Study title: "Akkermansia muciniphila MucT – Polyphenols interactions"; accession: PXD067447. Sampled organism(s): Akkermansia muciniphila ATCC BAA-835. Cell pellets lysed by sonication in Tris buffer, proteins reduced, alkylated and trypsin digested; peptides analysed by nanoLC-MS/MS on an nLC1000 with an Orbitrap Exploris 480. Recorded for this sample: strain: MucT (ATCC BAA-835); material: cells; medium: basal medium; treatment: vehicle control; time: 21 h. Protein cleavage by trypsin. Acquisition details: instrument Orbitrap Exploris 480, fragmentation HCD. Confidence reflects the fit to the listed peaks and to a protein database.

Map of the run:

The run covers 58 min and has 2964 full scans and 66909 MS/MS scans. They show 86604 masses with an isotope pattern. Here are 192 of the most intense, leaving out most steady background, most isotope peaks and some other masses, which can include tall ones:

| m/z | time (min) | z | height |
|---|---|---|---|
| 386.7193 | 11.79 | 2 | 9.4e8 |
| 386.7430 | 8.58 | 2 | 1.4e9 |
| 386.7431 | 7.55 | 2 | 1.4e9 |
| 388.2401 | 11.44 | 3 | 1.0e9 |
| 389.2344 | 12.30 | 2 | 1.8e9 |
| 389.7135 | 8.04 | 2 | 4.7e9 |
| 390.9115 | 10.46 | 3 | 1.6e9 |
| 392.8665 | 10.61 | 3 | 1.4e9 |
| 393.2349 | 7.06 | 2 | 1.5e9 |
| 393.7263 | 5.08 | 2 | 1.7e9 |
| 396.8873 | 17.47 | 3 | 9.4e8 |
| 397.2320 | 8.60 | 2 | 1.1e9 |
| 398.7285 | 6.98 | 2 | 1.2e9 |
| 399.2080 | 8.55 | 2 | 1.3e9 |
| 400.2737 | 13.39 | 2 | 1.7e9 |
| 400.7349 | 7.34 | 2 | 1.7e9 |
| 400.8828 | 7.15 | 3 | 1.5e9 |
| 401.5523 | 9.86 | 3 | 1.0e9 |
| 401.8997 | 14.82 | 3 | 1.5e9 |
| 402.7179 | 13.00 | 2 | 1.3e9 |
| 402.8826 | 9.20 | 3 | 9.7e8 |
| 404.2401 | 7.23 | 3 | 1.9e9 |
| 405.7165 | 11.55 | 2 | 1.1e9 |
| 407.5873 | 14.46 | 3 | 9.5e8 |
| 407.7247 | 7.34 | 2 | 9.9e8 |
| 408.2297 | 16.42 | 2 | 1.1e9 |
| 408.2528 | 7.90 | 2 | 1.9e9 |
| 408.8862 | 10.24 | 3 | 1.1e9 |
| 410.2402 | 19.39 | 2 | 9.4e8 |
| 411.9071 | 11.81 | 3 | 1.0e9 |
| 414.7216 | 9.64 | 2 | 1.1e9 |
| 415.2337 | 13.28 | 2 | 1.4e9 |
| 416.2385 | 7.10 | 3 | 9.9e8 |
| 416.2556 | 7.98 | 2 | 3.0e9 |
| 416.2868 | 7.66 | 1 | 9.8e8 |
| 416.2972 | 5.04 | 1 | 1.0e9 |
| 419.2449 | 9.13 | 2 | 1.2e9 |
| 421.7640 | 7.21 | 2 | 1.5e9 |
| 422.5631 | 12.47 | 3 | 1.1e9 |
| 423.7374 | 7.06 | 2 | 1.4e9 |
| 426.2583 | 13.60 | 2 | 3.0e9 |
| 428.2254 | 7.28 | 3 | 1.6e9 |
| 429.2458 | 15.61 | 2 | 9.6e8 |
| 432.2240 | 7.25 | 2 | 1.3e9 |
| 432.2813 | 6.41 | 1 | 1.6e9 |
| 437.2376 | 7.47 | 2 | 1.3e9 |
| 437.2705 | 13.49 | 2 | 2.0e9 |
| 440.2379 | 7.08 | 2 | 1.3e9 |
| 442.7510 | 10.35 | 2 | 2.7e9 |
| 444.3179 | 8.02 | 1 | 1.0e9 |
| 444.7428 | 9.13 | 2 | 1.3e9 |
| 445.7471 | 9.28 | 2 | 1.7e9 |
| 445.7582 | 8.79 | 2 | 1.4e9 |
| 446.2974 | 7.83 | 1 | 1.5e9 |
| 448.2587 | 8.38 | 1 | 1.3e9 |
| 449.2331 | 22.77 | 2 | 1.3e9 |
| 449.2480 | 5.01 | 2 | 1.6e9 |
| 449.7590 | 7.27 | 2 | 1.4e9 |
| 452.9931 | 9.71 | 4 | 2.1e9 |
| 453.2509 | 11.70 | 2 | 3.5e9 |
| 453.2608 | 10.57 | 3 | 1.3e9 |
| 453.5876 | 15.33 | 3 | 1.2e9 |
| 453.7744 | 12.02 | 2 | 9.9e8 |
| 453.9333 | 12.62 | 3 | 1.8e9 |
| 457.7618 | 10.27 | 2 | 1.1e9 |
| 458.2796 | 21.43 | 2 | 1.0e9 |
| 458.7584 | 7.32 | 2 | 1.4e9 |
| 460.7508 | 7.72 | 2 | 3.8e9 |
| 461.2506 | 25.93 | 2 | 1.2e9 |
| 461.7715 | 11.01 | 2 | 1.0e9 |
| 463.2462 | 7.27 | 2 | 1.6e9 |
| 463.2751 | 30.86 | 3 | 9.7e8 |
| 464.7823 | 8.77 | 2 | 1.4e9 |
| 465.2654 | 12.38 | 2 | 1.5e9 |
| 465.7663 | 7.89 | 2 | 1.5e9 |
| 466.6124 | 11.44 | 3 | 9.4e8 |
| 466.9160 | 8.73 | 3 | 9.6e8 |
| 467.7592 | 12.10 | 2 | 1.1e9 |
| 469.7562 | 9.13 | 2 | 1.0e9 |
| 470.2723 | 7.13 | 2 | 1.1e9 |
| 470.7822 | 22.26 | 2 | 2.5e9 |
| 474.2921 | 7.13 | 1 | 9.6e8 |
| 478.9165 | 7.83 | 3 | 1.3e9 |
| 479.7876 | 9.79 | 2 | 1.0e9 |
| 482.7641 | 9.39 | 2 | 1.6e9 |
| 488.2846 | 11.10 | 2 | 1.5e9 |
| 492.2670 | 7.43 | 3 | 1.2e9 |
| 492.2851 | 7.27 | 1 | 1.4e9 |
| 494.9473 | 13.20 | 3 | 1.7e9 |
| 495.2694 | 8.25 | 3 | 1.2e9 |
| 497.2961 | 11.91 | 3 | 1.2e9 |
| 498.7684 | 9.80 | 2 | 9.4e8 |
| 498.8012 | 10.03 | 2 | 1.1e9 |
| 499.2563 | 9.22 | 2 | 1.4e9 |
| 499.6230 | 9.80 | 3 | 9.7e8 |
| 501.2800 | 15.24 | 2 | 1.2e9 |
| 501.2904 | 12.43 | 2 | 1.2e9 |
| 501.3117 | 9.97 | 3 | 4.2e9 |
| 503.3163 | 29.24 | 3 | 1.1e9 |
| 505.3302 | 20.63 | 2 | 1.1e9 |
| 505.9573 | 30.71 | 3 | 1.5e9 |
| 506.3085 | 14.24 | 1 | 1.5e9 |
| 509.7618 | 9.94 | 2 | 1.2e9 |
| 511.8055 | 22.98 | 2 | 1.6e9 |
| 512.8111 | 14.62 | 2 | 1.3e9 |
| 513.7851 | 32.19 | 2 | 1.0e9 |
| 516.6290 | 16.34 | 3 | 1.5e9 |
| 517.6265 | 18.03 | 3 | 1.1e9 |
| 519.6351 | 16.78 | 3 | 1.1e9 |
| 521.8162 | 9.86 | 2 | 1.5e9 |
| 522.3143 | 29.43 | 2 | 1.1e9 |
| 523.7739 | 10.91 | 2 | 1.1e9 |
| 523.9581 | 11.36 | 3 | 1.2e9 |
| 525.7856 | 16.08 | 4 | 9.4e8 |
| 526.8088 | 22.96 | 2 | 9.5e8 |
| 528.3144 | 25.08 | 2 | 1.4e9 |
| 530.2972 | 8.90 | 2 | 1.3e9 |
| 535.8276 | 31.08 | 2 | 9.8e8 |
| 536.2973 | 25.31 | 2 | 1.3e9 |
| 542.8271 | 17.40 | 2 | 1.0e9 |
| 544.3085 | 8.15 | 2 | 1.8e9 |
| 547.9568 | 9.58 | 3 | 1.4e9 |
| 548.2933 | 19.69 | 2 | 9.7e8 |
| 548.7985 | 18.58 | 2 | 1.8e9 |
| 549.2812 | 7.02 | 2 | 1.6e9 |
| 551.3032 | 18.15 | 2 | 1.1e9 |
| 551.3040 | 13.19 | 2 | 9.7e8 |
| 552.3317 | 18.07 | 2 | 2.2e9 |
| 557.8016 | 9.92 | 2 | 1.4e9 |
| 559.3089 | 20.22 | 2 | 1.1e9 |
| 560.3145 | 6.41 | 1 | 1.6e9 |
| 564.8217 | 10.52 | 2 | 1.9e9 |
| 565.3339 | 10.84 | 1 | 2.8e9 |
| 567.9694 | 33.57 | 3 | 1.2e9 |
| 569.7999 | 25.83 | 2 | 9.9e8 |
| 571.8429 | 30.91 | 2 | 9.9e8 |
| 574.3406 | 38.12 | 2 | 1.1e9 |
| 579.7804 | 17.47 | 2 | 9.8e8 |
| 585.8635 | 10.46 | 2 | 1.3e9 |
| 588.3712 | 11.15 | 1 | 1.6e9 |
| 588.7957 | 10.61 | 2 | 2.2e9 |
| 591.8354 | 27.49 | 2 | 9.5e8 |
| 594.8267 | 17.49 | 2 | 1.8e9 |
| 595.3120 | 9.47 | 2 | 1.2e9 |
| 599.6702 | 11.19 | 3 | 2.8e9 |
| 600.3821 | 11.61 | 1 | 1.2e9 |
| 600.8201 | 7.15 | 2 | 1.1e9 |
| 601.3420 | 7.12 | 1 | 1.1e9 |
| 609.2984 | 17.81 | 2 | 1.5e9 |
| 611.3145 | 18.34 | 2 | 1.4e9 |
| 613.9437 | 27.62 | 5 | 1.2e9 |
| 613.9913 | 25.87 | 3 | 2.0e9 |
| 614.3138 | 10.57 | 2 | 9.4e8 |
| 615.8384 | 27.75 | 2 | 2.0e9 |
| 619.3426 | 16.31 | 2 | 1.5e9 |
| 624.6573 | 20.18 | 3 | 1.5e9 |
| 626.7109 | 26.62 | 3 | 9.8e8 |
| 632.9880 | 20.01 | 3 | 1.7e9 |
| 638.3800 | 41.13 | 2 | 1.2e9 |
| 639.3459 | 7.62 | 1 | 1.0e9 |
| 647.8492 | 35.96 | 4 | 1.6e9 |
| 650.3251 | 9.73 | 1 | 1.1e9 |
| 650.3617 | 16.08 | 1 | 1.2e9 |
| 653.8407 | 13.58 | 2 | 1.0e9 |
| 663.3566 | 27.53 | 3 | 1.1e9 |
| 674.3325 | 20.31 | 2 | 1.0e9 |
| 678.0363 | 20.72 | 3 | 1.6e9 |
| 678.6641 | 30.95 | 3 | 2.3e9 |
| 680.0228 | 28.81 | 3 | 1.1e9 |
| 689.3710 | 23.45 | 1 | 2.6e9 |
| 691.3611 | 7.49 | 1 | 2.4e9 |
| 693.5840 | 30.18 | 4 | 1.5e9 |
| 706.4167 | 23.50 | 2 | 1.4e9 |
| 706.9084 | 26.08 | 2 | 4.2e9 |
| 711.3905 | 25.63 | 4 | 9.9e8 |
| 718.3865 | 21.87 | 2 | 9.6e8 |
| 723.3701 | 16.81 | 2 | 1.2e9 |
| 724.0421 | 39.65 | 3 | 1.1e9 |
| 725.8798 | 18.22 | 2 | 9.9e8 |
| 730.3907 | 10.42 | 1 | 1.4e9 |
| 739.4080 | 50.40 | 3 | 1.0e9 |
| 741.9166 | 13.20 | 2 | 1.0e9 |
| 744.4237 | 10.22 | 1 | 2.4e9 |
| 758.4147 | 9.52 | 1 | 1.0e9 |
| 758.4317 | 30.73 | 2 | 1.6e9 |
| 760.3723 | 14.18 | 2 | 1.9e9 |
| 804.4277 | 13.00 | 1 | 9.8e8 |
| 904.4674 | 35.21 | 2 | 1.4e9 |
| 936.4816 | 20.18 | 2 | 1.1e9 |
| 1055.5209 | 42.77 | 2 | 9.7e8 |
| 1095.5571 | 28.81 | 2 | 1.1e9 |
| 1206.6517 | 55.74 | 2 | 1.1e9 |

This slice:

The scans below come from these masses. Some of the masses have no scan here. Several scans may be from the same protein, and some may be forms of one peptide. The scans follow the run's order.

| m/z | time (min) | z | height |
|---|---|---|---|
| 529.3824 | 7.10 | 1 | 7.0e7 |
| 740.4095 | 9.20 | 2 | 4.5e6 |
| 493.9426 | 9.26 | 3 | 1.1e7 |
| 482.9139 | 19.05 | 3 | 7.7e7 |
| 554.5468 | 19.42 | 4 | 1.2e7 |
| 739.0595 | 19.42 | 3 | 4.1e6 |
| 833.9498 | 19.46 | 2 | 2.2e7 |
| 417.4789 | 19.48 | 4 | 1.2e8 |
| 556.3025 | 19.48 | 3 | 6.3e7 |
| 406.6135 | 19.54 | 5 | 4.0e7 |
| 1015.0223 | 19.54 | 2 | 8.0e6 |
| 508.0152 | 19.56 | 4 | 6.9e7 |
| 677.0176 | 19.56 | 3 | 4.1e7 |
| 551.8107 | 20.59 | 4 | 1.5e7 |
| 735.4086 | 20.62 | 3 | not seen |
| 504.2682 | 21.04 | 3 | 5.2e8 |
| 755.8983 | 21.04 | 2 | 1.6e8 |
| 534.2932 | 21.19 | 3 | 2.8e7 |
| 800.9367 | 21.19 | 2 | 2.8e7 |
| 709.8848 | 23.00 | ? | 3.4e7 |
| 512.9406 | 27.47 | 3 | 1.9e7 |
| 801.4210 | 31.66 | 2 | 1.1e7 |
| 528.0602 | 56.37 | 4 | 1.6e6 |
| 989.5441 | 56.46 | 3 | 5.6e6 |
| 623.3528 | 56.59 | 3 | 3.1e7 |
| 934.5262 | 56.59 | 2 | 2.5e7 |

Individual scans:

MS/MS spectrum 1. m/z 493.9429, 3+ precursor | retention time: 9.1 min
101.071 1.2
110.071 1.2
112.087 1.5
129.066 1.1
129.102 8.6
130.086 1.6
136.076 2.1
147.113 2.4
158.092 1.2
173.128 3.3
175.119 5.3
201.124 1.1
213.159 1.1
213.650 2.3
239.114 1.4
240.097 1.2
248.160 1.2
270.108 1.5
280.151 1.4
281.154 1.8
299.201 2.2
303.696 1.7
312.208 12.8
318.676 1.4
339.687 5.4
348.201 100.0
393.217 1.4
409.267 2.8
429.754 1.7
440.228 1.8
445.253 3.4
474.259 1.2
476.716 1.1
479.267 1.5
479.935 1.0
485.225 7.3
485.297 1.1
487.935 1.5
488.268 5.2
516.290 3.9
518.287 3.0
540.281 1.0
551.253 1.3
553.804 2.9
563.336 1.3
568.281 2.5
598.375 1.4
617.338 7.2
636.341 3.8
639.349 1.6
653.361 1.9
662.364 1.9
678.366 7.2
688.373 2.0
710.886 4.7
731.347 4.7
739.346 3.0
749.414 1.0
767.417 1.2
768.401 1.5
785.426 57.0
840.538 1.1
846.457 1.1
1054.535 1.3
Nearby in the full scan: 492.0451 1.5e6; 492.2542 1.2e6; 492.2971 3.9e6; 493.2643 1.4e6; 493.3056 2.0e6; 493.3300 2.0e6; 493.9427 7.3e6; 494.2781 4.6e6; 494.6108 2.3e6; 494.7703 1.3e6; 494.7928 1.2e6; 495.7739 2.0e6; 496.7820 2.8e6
Leading candidate: RLRPGDPATAAQAR
Confidence: confident, 99%
From: DNA-directed RNA polymerase subunit beta (rpoB, B2UQY2)
Ion assignments: 101.071 immonium Q; 112.087 immonium R-NH3; 158.092 y1-NH3; 175.119 y1; 213.650 b3++; 270.108 PGD internal; 339.687 b6-NH3++; 348.201 b6++; 393.217 y8++; 409.267 b3-NH3; 445.253 y4; 474.259 b9-NH3++; 487.935 precursor-H2O+++; 488.268 precursor-NH3+++; 516.290 y5; 518.287 b10++; 540.281 PATAAQ internal; 553.804 b11++; 563.336 b5-NH3; 617.338 y6; 653.361 b13++; 662.364 y13++; 678.366 b6-NH3; 688.373 y7; 767.417 y8-H2O; 768.401 y8-NH3; 785.426 y8; 846.457 b8-NH3; 1054.535 y11

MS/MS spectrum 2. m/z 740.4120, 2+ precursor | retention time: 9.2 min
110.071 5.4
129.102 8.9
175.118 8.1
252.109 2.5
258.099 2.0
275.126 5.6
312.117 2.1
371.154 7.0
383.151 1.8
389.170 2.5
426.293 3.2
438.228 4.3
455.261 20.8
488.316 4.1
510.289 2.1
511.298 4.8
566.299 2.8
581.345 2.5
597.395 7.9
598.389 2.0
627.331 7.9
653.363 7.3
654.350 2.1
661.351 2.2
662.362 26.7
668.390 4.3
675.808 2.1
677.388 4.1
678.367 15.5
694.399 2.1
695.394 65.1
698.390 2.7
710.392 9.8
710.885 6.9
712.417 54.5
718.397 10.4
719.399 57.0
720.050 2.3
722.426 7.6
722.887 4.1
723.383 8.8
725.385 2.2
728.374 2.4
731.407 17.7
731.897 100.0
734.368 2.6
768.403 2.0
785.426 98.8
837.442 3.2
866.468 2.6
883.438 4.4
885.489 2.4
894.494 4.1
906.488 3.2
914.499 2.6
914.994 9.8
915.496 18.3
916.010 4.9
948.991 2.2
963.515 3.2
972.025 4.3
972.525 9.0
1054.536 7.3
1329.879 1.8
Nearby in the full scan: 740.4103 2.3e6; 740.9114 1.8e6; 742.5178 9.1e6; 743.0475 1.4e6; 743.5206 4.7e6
The same neutral mass as scan 1, at another charge and at about the same time. Shared peaks include that scan's b13++, y1, y8, y11 and y13++.
Leading candidate: RLRPGDPATAAQAR
Confidence: fairly confident, 90%
From: DNA-directed RNA polymerase subunit beta (rpoB, B2UQY2)
Ion assignments: 175.118 y1; 426.293 b3; 653.363 b13++; 662.362 y13++; 677.388 b6-H2O; 678.367 b6-NH3; 695.394 b6; 731.407 precursor-H2O++; 731.897 precursor-NH3++; 768.403 y8-NH3; 785.426 y8; 883.438 y9-NH3; 1054.536 y11

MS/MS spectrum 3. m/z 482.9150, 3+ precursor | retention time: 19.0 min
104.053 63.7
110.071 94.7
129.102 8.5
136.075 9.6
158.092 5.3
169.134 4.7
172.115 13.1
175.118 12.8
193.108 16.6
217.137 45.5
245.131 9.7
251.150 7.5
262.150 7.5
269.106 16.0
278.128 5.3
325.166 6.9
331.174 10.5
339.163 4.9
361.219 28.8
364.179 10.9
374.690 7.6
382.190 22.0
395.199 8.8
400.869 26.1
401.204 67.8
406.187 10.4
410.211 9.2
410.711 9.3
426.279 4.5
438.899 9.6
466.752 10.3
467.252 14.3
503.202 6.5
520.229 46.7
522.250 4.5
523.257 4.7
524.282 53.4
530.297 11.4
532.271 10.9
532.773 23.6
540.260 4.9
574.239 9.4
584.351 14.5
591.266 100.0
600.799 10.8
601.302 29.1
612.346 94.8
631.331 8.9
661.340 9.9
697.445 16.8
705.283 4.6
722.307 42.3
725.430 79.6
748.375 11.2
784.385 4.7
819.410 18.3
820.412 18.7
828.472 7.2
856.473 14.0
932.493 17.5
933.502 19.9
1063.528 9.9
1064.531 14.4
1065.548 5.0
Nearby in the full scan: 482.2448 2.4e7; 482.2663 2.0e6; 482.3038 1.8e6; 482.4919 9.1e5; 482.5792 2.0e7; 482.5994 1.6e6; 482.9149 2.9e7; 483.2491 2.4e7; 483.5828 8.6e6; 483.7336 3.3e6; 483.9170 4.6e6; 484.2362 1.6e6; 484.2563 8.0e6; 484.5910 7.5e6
Leading candidate: VRAVGELMANQCR
Confidence: confident, 99%
From: DNA-directed RNA polymerase subunit beta (rpoB, B2UQY2)
Ion assignments: 104.053 immonium M; 158.092 y1-NH3; 175.118 y1; 278.128 y2; 406.187 y3; 426.279 b4; 503.202 y4-NH3; 520.229 y4; 574.239 y5-NH3; 584.351 a6; 591.266 y5; 612.346 b6; 705.283 y6-NH3; 722.307 y6; 725.430 b7; 828.472 a8; 856.473 b8
Probably mixed in: MLHMLASHYVSR/3 at m/z 482.24, with 245.131 b2; 262.150 y2; 361.219 y3; 382.190 b3; 524.282 y4; 661.340 y5; 748.375 y6; 784.385 b7; 819.410 y7; 932.493 y8; 1063.528 y9

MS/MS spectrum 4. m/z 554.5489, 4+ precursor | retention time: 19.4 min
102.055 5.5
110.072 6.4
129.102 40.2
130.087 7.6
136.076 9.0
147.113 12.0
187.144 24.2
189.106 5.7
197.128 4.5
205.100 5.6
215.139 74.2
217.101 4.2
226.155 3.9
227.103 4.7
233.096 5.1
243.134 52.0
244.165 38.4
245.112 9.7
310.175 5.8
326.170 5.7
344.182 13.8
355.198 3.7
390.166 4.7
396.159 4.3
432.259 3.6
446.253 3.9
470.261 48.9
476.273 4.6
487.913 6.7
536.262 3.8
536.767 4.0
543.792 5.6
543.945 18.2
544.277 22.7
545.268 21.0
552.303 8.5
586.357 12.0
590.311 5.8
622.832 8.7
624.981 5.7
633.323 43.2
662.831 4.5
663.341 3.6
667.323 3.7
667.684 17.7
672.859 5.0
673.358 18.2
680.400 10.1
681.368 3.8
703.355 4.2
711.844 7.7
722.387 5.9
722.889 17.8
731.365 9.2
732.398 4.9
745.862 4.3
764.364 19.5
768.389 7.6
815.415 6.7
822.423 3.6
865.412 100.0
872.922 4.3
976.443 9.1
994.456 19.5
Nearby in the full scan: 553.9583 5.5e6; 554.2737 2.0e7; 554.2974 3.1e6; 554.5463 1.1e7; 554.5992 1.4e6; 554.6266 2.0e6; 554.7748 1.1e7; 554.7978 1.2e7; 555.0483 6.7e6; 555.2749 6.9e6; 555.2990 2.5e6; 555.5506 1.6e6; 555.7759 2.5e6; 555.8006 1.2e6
Leading candidate: TLKKDPAHDEESALKEIYK
Confidence: confident, 99%
From: DNA-directed RNA polymerase subunit beta (rpoB, B2UQY2)
Ion assignments: 102.055 immonium E; 110.072 immonium H; 129.102 y1-H2O; 130.087 y1-NH3; 136.076 immonium Y; 147.113 y1; 187.144 a2; 197.128 b2-H2O; 215.139 b2; 310.175 y2; 446.253 b8++; 476.273 y8++; 487.913 y12+++; 543.945 y14+++; 544.277 y14+++ M+1; 552.303 y4; 586.357 b5; 624.981 y16+++; 662.831 y11++; 667.323 b12-H2O++; 667.684 y17+++; 680.400 y5; 711.844 b13++; 731.365 y12++; 768.389 b14++; 815.415 y14++; 872.922 y15++
Probably mixed in: LETMYPEPK/2 at m/z 554.27, with 243.134 b2; 244.165 y2; 344.182 b3; 470.261 y4; 633.323 y5; 764.364 y6; 865.412 y7; 994.456 y8

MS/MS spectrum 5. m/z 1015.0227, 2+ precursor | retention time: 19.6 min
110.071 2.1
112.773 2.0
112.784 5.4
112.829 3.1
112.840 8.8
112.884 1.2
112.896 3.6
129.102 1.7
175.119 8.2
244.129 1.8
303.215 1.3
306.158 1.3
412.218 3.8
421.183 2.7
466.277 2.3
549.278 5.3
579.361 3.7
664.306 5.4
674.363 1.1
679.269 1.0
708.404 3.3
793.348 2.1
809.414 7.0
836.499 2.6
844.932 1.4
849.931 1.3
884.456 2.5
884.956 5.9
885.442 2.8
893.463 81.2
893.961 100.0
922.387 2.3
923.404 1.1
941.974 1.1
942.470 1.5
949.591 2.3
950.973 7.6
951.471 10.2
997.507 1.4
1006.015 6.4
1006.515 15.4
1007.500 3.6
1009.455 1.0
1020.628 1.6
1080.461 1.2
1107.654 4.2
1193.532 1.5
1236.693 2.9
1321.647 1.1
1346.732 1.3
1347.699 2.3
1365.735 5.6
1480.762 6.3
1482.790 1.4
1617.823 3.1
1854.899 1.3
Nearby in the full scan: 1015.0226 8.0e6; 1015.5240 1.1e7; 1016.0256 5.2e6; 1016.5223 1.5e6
Leading candidate: KDPAHDEESALKEIYKR
Confidence: confident, 99%
From: DNA-directed RNA polymerase subunit beta (rpoB, B2UQY2)
Ion assignments: 110.071 immonium H; 175.119 y1; 244.129 b2; 303.215 y2; 306.158 PAH internal; 412.218 b4; 421.183 DPAH internal; 466.277 y3; 549.278 b5; 579.361 y4; 664.306 b6; 674.363 y11-H2O++; 679.269 PAHDEE internal; 708.404 y5; 793.348 b7; 809.414 y13++; 836.499 y6; 844.932 y14++; 884.456 y15-H2O++; 893.463 y15++; 893.961 y15++ M+1; 922.387 b8; 941.974 y16-H2O++; 942.470 y16-H2O++ M+1; 949.591 y7; 950.973 y16++; 951.471 y16++ M+1; 1006.015 precursor-H2O++; 1006.515 precursor-NH3++; 1020.628 y8; 1080.461 b10; 1107.654 y9; 1236.693 y10; 1321.647 b12; 1365.735 y11; 1480.762 y12; 1617.823 y13

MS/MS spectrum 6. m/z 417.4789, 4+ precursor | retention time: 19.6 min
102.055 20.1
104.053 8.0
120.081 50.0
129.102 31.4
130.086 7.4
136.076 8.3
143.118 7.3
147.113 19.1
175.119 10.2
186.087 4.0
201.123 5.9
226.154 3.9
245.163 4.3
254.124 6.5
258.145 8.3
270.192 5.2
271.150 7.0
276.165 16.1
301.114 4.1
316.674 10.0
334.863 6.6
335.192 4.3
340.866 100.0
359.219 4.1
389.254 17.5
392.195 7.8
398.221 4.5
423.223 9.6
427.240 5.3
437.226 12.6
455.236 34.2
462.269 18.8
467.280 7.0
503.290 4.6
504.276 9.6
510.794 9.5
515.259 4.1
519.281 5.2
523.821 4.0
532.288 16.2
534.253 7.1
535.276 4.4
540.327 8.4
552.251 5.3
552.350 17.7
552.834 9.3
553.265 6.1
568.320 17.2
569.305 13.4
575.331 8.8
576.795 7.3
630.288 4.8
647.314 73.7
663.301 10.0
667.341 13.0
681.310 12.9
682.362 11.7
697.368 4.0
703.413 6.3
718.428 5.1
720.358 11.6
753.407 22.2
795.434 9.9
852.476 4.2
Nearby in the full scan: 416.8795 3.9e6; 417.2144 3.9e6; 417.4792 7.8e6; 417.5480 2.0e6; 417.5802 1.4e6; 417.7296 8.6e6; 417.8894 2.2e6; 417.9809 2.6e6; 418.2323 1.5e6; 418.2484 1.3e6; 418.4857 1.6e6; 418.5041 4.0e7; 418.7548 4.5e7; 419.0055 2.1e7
Leading candidate: RLFDDPKKYDLTR
Confidence: confident, 99%
From: DNA-directed RNA polymerase subunit beta (rpoB, B2UQY2)
Ion assignments: 120.081 immonium F; 136.076 immonium Y; 175.119 y1; 226.154 PK internal; 270.192 b2; 276.165 y2; 340.866 y8+++; 389.254 y3; 398.221 y6++; 462.269 y7++; 504.276 y4; 510.794 y8++; 515.259 b4-NH3; 532.288 b4; 630.288 b5-NH3; 647.314 b5; 667.341 y5; 795.434 y6
Probably mixed in: NRPSLEEFEK/3 at m/z 416.88, with 147.113 y1; 271.150 b2; 423.223 y3; 455.236 b4; 568.320 b5; 681.310 y5

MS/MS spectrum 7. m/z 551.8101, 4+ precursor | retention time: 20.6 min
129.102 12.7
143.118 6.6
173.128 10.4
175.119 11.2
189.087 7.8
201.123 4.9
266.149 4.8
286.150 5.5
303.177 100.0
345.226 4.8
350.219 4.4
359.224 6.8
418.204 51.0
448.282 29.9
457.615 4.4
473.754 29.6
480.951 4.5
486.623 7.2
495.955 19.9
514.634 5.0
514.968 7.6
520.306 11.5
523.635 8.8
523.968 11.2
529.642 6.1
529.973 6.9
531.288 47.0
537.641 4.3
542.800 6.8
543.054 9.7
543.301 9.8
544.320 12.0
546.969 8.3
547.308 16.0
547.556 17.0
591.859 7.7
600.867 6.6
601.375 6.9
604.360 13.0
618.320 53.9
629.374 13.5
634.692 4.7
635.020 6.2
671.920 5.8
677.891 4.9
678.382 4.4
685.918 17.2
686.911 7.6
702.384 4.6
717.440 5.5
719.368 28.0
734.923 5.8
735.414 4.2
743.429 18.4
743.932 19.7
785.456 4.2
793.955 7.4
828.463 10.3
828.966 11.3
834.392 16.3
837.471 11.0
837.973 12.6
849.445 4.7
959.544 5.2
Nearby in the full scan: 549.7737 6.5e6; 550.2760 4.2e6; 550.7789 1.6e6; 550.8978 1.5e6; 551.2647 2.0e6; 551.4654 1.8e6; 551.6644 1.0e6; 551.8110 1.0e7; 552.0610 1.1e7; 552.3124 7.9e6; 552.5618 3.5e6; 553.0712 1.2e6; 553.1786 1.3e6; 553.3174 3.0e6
Leading candidate: VGRYKINQKLGLDTSLDQR
Confidence: confident, 99%
From: DNA-directed RNA polymerase subunit beta (rpoB, B2UQY2)
Ion assignments: 129.102 a2; 173.128 SL-CO internal; 175.119 y1; 189.087 TS internal; 201.123 SL internal; 266.149 y4++; 286.150 y2-NH3; 303.177 y2; 350.219 b6-H2O++; 359.224 b6++; 418.204 y3; 457.615 b12+++; 495.955 b13+++; 529.642 b14+++; 529.973 b14+++ M+1; 531.288 y4; 544.320 b9++; 547.308 precursor-H2O++++; 547.556 precursor-NH3++++; 591.859 b10-H2O++; 600.867 b10++; 604.360 b5; 618.320 y5; 629.374 b11++; 634.692 b17+++; 685.918 b12++; 702.384 y18+++; 717.440 b6; 719.368 y6; 734.923 b13-NH3++; 735.414 precursor+++; 743.429 b13++; 743.932 b13++ M+1; 793.955 b14++; 828.463 b15-H2O++; 828.966 b15-NH3++; 834.392 y7; 837.471 b15++; 837.973 b15++ M+1; 959.544 b8

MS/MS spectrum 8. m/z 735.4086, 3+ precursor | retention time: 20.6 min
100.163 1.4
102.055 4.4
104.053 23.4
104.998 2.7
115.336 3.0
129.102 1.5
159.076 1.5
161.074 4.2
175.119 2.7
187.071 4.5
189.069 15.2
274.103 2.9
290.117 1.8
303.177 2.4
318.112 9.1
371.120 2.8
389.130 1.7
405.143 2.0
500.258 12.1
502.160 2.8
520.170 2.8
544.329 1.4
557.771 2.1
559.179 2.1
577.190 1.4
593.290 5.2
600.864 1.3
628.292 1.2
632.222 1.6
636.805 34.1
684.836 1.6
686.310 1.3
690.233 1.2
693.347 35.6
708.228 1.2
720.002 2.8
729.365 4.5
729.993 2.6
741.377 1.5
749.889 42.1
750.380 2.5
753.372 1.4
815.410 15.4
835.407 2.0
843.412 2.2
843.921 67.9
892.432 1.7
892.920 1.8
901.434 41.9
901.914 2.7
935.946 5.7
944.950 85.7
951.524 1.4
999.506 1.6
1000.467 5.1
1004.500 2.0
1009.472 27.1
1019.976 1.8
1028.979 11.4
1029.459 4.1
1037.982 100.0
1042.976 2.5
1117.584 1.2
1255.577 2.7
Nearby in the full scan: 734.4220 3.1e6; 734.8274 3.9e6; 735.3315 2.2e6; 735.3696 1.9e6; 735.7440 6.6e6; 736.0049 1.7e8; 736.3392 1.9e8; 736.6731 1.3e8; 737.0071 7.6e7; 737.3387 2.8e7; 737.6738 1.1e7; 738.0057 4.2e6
Same neutral mass as scan 7, in a different charge state and at about the same time. Recurring here: that scan's b10++, y1 and y2.
Leading candidate: VGRYKINQKLGLDTSLDQR
Confidence: tentative, 60%
Other contenders: none of these, tentative, 40%
From: DNA-directed RNA polymerase subunit beta (rpoB, B2UQY2), if the peptide is right
Ion assignments: 129.102 a2; 175.119 y1; 303.177 y2; 600.864 b10++; 951.524 b17++; 1004.500 y9; 1117.584 y10
Probably mixed in: MGESDGMLISADRNPNTNGAR/3 at m/z 736.00, with 189.069 b2; 318.112 b3; 405.143 b4; 520.170 b5; 577.190 b6; 708.228 b7; 729.365 y7; 843.412 y8; 999.506 y9

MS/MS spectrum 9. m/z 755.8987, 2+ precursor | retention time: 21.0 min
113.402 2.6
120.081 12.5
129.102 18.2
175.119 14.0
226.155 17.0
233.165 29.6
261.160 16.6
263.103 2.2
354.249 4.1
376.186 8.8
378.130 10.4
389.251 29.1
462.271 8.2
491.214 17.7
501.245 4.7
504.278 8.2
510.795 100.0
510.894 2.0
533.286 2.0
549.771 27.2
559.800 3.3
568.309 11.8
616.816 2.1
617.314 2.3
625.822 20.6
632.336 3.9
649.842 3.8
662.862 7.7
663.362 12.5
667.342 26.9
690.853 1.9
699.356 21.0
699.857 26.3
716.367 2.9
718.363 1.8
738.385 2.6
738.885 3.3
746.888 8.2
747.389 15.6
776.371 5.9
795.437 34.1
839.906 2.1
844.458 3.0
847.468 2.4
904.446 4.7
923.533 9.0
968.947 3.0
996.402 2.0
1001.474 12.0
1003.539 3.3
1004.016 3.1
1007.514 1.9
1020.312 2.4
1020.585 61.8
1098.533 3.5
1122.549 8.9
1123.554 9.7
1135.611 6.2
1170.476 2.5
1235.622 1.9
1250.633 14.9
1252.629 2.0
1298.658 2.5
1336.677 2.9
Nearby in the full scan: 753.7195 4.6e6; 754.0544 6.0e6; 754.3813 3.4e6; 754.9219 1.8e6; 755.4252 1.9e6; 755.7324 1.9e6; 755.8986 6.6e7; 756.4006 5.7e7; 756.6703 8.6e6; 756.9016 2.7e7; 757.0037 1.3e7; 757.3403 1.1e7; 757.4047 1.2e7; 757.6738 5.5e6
Relative to scan 6, this peptide measures about 156.10 Da lighter. Shared peaks include scan 6's y1, y3, y4, y5, y6, y7++ and y8++. Shifted by that mass: scan 6's b4 to 376.186 (b3 here), b5 to 491.214 (b4 here).
Leading candidate: LFDDPKKYDLTR
Confidence: confident, 99%
From: DNA-directed RNA polymerase subunit beta (rpoB, B2UQY2)
Ion assignments: 120.081 immonium F; 175.119 y1; 226.155 PK internal; 233.165 a2; 261.160 b2; 263.103 FD internal; 354.249 PKK internal; 376.186 b3; 378.130 FDD internal; 389.251 y3; 462.271 y7++; 491.214 b4; 504.278 y4; 510.795 y8++; 559.800 y9-NH3++; 568.309 y9++; 616.816 y10-H2O++; 617.314 y10-NH3++; 625.822 y10++; 632.336 PKKYD internal; 667.342 y5; 699.356 y11++; 699.857 y11++ M+1; 716.367 b6; 746.888 precursor-H2O++; 747.389 precursor-NH3++; 795.437 y6; 844.458 b7; 923.533 y7; 1007.514 b8; 1020.585 y8; 1122.549 b9; 1123.554 b9 M+1; 1135.611 y9; 1235.622 b10; 1250.633 y10; 1336.677 b11

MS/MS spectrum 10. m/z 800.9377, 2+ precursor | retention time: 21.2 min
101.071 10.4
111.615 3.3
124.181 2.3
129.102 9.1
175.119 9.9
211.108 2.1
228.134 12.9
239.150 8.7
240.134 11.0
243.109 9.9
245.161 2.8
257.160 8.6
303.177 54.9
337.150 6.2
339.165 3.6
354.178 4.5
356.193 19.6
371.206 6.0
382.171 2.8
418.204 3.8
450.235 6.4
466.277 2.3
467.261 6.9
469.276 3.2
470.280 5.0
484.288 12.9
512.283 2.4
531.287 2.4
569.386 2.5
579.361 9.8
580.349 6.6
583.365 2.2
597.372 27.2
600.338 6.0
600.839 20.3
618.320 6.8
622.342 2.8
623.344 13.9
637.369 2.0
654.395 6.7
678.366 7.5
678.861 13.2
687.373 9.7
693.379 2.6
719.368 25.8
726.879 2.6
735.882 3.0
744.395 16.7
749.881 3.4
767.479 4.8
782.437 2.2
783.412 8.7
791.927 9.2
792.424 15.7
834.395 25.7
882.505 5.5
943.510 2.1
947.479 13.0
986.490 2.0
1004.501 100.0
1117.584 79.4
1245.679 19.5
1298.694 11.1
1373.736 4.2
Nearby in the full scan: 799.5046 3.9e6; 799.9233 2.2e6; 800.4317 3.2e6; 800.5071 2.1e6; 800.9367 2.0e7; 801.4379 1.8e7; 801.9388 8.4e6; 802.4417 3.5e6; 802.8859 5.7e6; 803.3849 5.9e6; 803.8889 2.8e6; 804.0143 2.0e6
Compared with scan 7, the neutral mass is about 603.35 Da lighter. Recurring here: that scan's y1, y2, y3, y4, y5, y6 and y7. Moved by the same mass: that scan's b8 to 356.193 (b3 here).
Leading candidate: INQKLGLDTSLDQR
Confidence: confident, 99%
From: DNA-directed RNA polymerase subunit beta (rpoB, B2UQY2)
Ion assignments: 101.071 immonium Q; 175.119 y1; 211.108 b2-NH3; 228.134 b2; 243.109 NQ internal; 257.160 QK internal; 303.177 y2; 339.165 b3-NH3; 356.193 b3; 371.206 NQK internal; 418.204 y3; 466.277 b4-H2O; 467.261 b4-NH3; 484.288 b4; 531.287 y4; 579.361 b5-H2O; 580.349 b5-NH3; 597.372 b5; 618.320 y5; 623.344 y11++; 637.369 b6-NH3; 654.395 b6; 678.366 y12-H2O++; 678.861 y12-NH3++; 687.373 y12++; 719.368 y6; 735.882 y13-NH3++; 744.395 y13++; 767.479 b7; 791.927 precursor-H2O++; 792.424 precursor-NH3++; 834.395 y7; 882.505 b8; 947.479 y8; 986.490 y9-H2O; 1004.501 y9; 1117.584 y10; 1245.679 y11; 1298.694 b12; 1373.736 y12

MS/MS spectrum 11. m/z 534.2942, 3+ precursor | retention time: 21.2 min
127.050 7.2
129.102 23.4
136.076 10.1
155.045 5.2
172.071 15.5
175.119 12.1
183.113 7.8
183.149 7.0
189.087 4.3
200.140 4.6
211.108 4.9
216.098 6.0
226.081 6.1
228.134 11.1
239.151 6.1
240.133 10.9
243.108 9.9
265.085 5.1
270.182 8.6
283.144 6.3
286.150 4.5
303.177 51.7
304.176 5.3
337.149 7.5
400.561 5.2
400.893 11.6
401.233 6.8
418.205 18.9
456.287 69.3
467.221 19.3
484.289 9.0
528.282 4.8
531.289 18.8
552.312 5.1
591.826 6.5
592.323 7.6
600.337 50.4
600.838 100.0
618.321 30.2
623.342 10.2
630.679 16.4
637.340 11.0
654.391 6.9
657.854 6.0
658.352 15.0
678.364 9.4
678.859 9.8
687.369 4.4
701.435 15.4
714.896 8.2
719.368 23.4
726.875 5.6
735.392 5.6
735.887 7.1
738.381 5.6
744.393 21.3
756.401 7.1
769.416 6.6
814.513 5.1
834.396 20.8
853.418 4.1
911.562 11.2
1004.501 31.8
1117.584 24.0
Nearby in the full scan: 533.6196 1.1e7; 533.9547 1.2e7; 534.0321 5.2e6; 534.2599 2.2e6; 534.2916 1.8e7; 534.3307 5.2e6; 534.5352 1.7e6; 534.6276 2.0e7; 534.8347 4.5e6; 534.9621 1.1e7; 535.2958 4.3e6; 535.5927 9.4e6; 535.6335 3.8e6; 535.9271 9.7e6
Same neutral mass as scan 10, at another charge and at about the same time. The peaks in common include that scan's y5, y6, y7, y9, y10, y11++, y12++ and y13++.
Leading candidate: INQKLGLDTSLDQR
Confidence: confident, 99%
From: DNA-directed RNA polymerase subunit beta (rpoB, B2UQY2)
Ion assignments: 175.119 y1; 200.140 a2; 211.108 b2-NH3; 228.134 b2; 286.150 y2-NH3; 303.177 y2; 418.205 y3; 484.289 b4; 531.289 y4; 618.321 y5; 623.342 y11++; 654.391 b6; 678.364 y12-H2O++; 678.859 y12-NH3++; 687.369 y12++; 719.368 y6; 735.392 y13-H2O++; 735.887 y13-NH3++; 744.393 y13++; 834.396 y7; 1004.501 y9; 1117.584 y10

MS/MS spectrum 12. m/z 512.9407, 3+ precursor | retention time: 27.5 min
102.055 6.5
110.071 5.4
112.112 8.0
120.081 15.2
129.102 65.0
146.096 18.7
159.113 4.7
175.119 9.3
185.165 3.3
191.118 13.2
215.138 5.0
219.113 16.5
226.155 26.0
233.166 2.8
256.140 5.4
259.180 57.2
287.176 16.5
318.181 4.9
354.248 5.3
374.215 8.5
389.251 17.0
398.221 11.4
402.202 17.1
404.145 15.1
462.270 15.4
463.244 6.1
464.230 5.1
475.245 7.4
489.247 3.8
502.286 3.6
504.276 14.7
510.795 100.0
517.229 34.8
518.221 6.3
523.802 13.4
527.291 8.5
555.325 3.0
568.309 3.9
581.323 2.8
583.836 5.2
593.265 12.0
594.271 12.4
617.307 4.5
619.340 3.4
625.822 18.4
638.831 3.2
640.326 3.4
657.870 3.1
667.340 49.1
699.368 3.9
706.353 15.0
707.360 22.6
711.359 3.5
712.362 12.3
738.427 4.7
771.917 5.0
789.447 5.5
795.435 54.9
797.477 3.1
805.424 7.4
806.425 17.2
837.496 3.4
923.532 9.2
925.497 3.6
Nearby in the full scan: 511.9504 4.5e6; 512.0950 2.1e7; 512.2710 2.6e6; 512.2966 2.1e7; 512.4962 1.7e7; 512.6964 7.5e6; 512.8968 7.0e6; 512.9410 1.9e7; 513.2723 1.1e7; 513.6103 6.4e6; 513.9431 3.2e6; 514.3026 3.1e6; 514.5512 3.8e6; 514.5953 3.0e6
Against scan 9, the neutral mass is about 26.02 Da heavier. The peaks in common include that scan's y4, y5, y6, y7, y7++, y8++, y9++ and y10++. Shifted by that mass: scan 9's b2 to 287.176, b3 to 402.202, b4 to 517.229.
Leading candidate: [+26.0157]-LFDDPKKYDLTR
Confidence: leaning, 75%
Other contenders: none of these, doubtful, 25%
From: DNA-directed RNA polymerase subunit beta (rpoB, B2UQY2), if the peptide is right
Ion assignments: 112.112 a1; 120.081 immonium F; 175.119 y1; 215.138 LT internal; 226.155 PK internal; 259.180 a2; 287.176 b2; 354.248 PKK internal; 389.251 y3; 398.221 y6++; 402.202 b3; 462.270 y7++; 502.286 y8-NH3++; 504.276 y4; 510.795 y8++; 517.229 b4; 568.309 y9++; 617.307 y10-NH3++; 625.822 y10++; 667.340 y5; 795.435 y6; 923.532 y7

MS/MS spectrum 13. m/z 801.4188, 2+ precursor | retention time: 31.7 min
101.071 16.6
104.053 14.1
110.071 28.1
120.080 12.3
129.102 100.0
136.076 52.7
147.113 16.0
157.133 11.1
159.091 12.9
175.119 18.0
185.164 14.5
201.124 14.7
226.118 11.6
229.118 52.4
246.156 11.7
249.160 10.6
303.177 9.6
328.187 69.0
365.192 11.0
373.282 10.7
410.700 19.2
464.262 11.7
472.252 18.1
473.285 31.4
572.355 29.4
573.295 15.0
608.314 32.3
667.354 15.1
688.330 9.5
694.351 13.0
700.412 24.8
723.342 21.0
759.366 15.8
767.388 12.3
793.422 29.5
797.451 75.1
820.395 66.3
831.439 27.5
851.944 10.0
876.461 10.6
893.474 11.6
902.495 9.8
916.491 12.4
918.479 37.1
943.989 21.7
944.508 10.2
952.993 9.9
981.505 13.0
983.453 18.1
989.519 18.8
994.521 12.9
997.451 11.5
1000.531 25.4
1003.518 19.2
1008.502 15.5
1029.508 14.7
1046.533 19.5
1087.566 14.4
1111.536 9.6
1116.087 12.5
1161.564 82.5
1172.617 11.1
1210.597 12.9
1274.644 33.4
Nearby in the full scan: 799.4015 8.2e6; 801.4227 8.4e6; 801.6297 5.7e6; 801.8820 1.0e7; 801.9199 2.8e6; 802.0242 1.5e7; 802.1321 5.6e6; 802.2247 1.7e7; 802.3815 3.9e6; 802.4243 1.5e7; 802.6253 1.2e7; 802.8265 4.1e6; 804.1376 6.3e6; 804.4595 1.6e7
Leading candidate: IDVIDQSEDDVLIK
Confidence: confident, 99%
From: DNA-directed RNA polymerase subunit beta (rpoB, B2UQY2)
Ion assignments: 101.071 immonium Q; 129.102 y1-H2O; 147.113 y1; 201.124 a2; 229.118 b2; 328.187 b3; 373.282 y3; 831.439 y7; 918.479 y8; 997.451 b9-H2O; 1029.508 y9-NH3; 1046.533 y9; 1161.564 y10; 1274.644 y11
Probably mixed in: AGVHVTEVTNMAIWGNHSSTQYPDFTNAR/4 at m/z 801.63, with 175.119 y1; 246.156 y2; 365.192 b4; 464.262 b5; 608.314 y5; 694.351 b7; 723.342 y6; 793.422 b8; 820.395 y7; 983.453 y8; 1210.597 b12

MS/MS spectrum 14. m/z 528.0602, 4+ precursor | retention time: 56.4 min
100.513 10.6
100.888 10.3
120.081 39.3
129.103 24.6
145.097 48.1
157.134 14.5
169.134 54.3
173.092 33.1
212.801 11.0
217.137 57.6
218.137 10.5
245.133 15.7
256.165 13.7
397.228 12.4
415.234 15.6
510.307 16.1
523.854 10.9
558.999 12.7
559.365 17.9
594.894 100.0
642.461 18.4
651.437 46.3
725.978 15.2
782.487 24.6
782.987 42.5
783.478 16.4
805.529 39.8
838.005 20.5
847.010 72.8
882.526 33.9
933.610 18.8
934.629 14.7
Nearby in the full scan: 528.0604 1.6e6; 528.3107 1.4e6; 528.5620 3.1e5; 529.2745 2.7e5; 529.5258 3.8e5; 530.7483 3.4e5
Leading candidate: LMTAEDFLAALKYLLRLK
Confidence: confident, 99%
From: DNA-directed RNA polymerase subunit beta (rpoB, B2UQY2)
Ion assignments: 120.081 immonium F; 129.103 y1-H2O; 145.097 TA-CO internal; 173.092 TA internal; 217.137 a2; 245.133 b2; 256.165 LAA internal; 523.854 y8++; 594.894 y10++; 642.461 y5; 651.437 y11++; 782.487 y13++; 782.987 y13++ M+1; 805.529 y6; 838.005 y14-H2O++; 847.010 y14++; 882.526 y15++; 933.610 y7

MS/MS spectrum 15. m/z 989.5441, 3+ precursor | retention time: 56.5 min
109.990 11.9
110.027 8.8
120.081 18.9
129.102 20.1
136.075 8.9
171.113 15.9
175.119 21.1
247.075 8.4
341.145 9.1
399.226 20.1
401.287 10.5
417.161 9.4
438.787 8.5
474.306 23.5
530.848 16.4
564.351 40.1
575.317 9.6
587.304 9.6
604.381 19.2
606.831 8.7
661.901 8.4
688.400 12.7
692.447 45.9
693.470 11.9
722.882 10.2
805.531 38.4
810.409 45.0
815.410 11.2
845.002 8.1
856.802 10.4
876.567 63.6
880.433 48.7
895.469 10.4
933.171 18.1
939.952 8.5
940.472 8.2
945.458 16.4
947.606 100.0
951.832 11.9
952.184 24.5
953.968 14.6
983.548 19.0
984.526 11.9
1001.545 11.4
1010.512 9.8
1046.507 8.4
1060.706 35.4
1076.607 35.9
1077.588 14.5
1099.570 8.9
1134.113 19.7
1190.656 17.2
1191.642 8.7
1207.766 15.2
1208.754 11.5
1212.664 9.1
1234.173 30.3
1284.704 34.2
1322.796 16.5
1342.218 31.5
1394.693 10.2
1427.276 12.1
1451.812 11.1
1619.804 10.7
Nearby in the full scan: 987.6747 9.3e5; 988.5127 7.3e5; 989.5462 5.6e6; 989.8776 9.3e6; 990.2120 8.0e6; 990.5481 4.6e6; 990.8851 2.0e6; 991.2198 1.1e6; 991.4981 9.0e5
Leading candidate: LGLDTSLDQRLMTAEDFLAALKYLLR
Confidence: confident, 99%
From: DNA-directed RNA polymerase subunit beta (rpoB, B2UQY2)
Ion assignments: 120.081 immonium F; 136.075 immonium Y; 171.113 b2; 175.119 y1; 399.226 b4; 401.287 y3; 417.161 TAED internal; 438.787 y7++; 474.306 y8++; 530.848 y9++; 564.351 y4; 587.304 b6; 604.381 y10++; 606.831 b11++; 661.901 y11++; 692.447 y5; 722.882 b13++; 805.531 y6; 815.410 b8; 876.567 y7; 880.433 b16++; 945.458 b17-NH3++; 947.606 y8; 953.968 b17++; 983.548 precursor-H2O+++; 1010.512 b18++; 1060.706 y9; 1076.607 y18++; 1099.570 b10; 1134.113 y19++; 1190.656 y20++; 1207.766 y10; 1212.664 b11; 1234.173 y21++; 1284.704 y22++; 1322.796 y11; 1342.218 y23++; 1427.276 y25++; 1451.812 y12
Probably mixed in: MDIPQDFMEAILALRTD/2 at m/z 989.99, with 247.075 b2; 575.317 y5; 688.400 y6; 1394.693 y12; 1619.804 y14

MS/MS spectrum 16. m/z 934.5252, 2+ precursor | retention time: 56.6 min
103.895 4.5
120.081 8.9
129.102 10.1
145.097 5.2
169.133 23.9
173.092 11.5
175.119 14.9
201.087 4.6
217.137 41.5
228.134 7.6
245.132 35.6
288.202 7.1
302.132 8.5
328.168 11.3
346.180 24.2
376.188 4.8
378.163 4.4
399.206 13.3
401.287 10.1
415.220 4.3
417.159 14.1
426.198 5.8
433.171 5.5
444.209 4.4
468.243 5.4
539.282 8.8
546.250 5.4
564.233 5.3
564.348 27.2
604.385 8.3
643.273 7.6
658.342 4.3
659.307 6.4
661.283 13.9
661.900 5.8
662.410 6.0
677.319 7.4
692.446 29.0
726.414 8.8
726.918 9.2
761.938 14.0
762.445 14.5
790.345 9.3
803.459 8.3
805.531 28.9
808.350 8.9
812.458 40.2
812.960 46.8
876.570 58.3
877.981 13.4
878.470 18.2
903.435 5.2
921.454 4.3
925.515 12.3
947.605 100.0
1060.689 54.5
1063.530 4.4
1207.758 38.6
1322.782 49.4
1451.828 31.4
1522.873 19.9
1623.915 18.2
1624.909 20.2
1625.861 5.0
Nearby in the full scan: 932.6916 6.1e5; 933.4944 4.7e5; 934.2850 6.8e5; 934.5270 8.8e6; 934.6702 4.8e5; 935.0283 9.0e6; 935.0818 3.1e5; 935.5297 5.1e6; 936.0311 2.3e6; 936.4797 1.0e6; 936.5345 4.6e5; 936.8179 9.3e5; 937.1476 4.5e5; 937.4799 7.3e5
Against scan 14, this peptide measures about 241.18 Da lighter. Shared peaks include that scan's b2. Shifted by that mass, divided by the ion's charge: that scan's y5 to 401.287 (y3 here), y6 to 564.348 (y4 here), y7 to 692.446 (y5 here), y13++ to 661.900 (y11++ here), y14++ to 726.414 (y12++ here).
Leading candidate: LMTAEDFLAALKYLLR
Confidence: confident, 99%
From: DNA-directed RNA polymerase subunit beta (rpoB, B2UQY2)
Ion assignments: 120.081 immonium F; 145.097 TA-CO internal; 173.092 TA internal; 175.119 y1; 201.087 AE internal; 217.137 a2; 245.132 b2; 288.202 y2; 328.168 b3-H2O; 346.180 b3; 376.188 DFL internal; 399.206 b4-H2O; 401.287 y3; 417.159 TAED internal; 564.348 y4; 604.385 y10++; 643.273 b6-H2O; 661.283 b6; 661.900 y11++; 692.446 y5; 726.414 y12++; 726.918 y12++ M+1; 761.938 y13++; 762.445 y13++ M+1; 790.345 b7-H2O; 803.459 y14-H2O++; 805.531 y6; 808.350 b7; 812.458 y14++; 812.960 y14++ M+1; 876.570 y7; 877.981 y15++; 903.435 b8-H2O; 925.515 precursor-H2O++; 947.605 y8; 1060.689 y9; 1207.758 y10; 1322.782 y11; 1451.828 y12; 1522.873 y13; 1623.915 y14; 1624.909 y14 M+1

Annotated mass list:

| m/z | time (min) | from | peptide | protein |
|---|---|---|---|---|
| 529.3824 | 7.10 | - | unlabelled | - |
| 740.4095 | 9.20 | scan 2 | RLRPGDPATAAQAR | rpoB |
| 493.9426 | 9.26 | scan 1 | RLRPGDPATAAQAR | rpoB |
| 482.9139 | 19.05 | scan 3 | VRAVGELMANQCR | rpoB |
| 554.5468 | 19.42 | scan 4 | TLKKDPAHDEESALKEIYK | rpoB |
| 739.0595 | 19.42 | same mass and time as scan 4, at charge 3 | TLKKDPAHDEESALKEIYK | rpoB |
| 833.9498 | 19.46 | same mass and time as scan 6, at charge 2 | RLFDDPKKYDLTR | rpoB |
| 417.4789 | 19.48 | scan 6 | RLFDDPKKYDLTR | rpoB |
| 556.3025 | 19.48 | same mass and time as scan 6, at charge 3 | RLFDDPKKYDLTR | rpoB |
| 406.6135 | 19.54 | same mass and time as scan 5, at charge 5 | KDPAHDEESALKEIYKR | rpoB |
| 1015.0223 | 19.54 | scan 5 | KDPAHDEESALKEIYKR | rpoB |
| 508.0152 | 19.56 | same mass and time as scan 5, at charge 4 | KDPAHDEESALKEIYKR | rpoB |
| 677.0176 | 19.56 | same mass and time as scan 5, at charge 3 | KDPAHDEESALKEIYKR | rpoB |
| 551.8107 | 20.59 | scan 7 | VGRYKINQKLGLDTSLDQR | rpoB |
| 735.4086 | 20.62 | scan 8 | VGRYKINQKLGLDTSLDQR (uncertain) | rpoB, if the peptide is right |
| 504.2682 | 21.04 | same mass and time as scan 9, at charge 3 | LFDDPKKYDLTR | rpoB |
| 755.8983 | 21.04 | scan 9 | LFDDPKKYDLTR | rpoB |
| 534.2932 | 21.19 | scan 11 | INQKLGLDTSLDQR | rpoB |
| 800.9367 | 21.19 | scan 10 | INQKLGLDTSLDQR | rpoB |
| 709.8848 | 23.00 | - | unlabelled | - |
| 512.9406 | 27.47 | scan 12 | [+26.0157]-LFDDPKKYDLTR (uncertain) | rpoB, if the peptide is right |
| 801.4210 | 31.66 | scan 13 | IDVIDQSEDDVLIK | rpoB |
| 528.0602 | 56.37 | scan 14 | LMTAEDFLAALKYLLRLK | rpoB |
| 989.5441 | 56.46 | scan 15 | LGLDTSLDQRLMTAEDFLAALKYLLR | rpoB |
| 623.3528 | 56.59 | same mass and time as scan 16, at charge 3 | LMTAEDFLAALKYLLR | rpoB |
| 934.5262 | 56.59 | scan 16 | LMTAEDFLAALKYLLR | rpoB |

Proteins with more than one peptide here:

- Scans 1, 2, 3, 4, 5, 6, 7, 9, 10, 11, 13, 14, 15 and 16: 12 peptides of DNA-directed RNA polymerase subunit beta (rpoB, B2UQY2). These scans cover residues 268-314, 319-368 and 385-397 of its 1312 residues. Scans 8 and 12 may belong here too.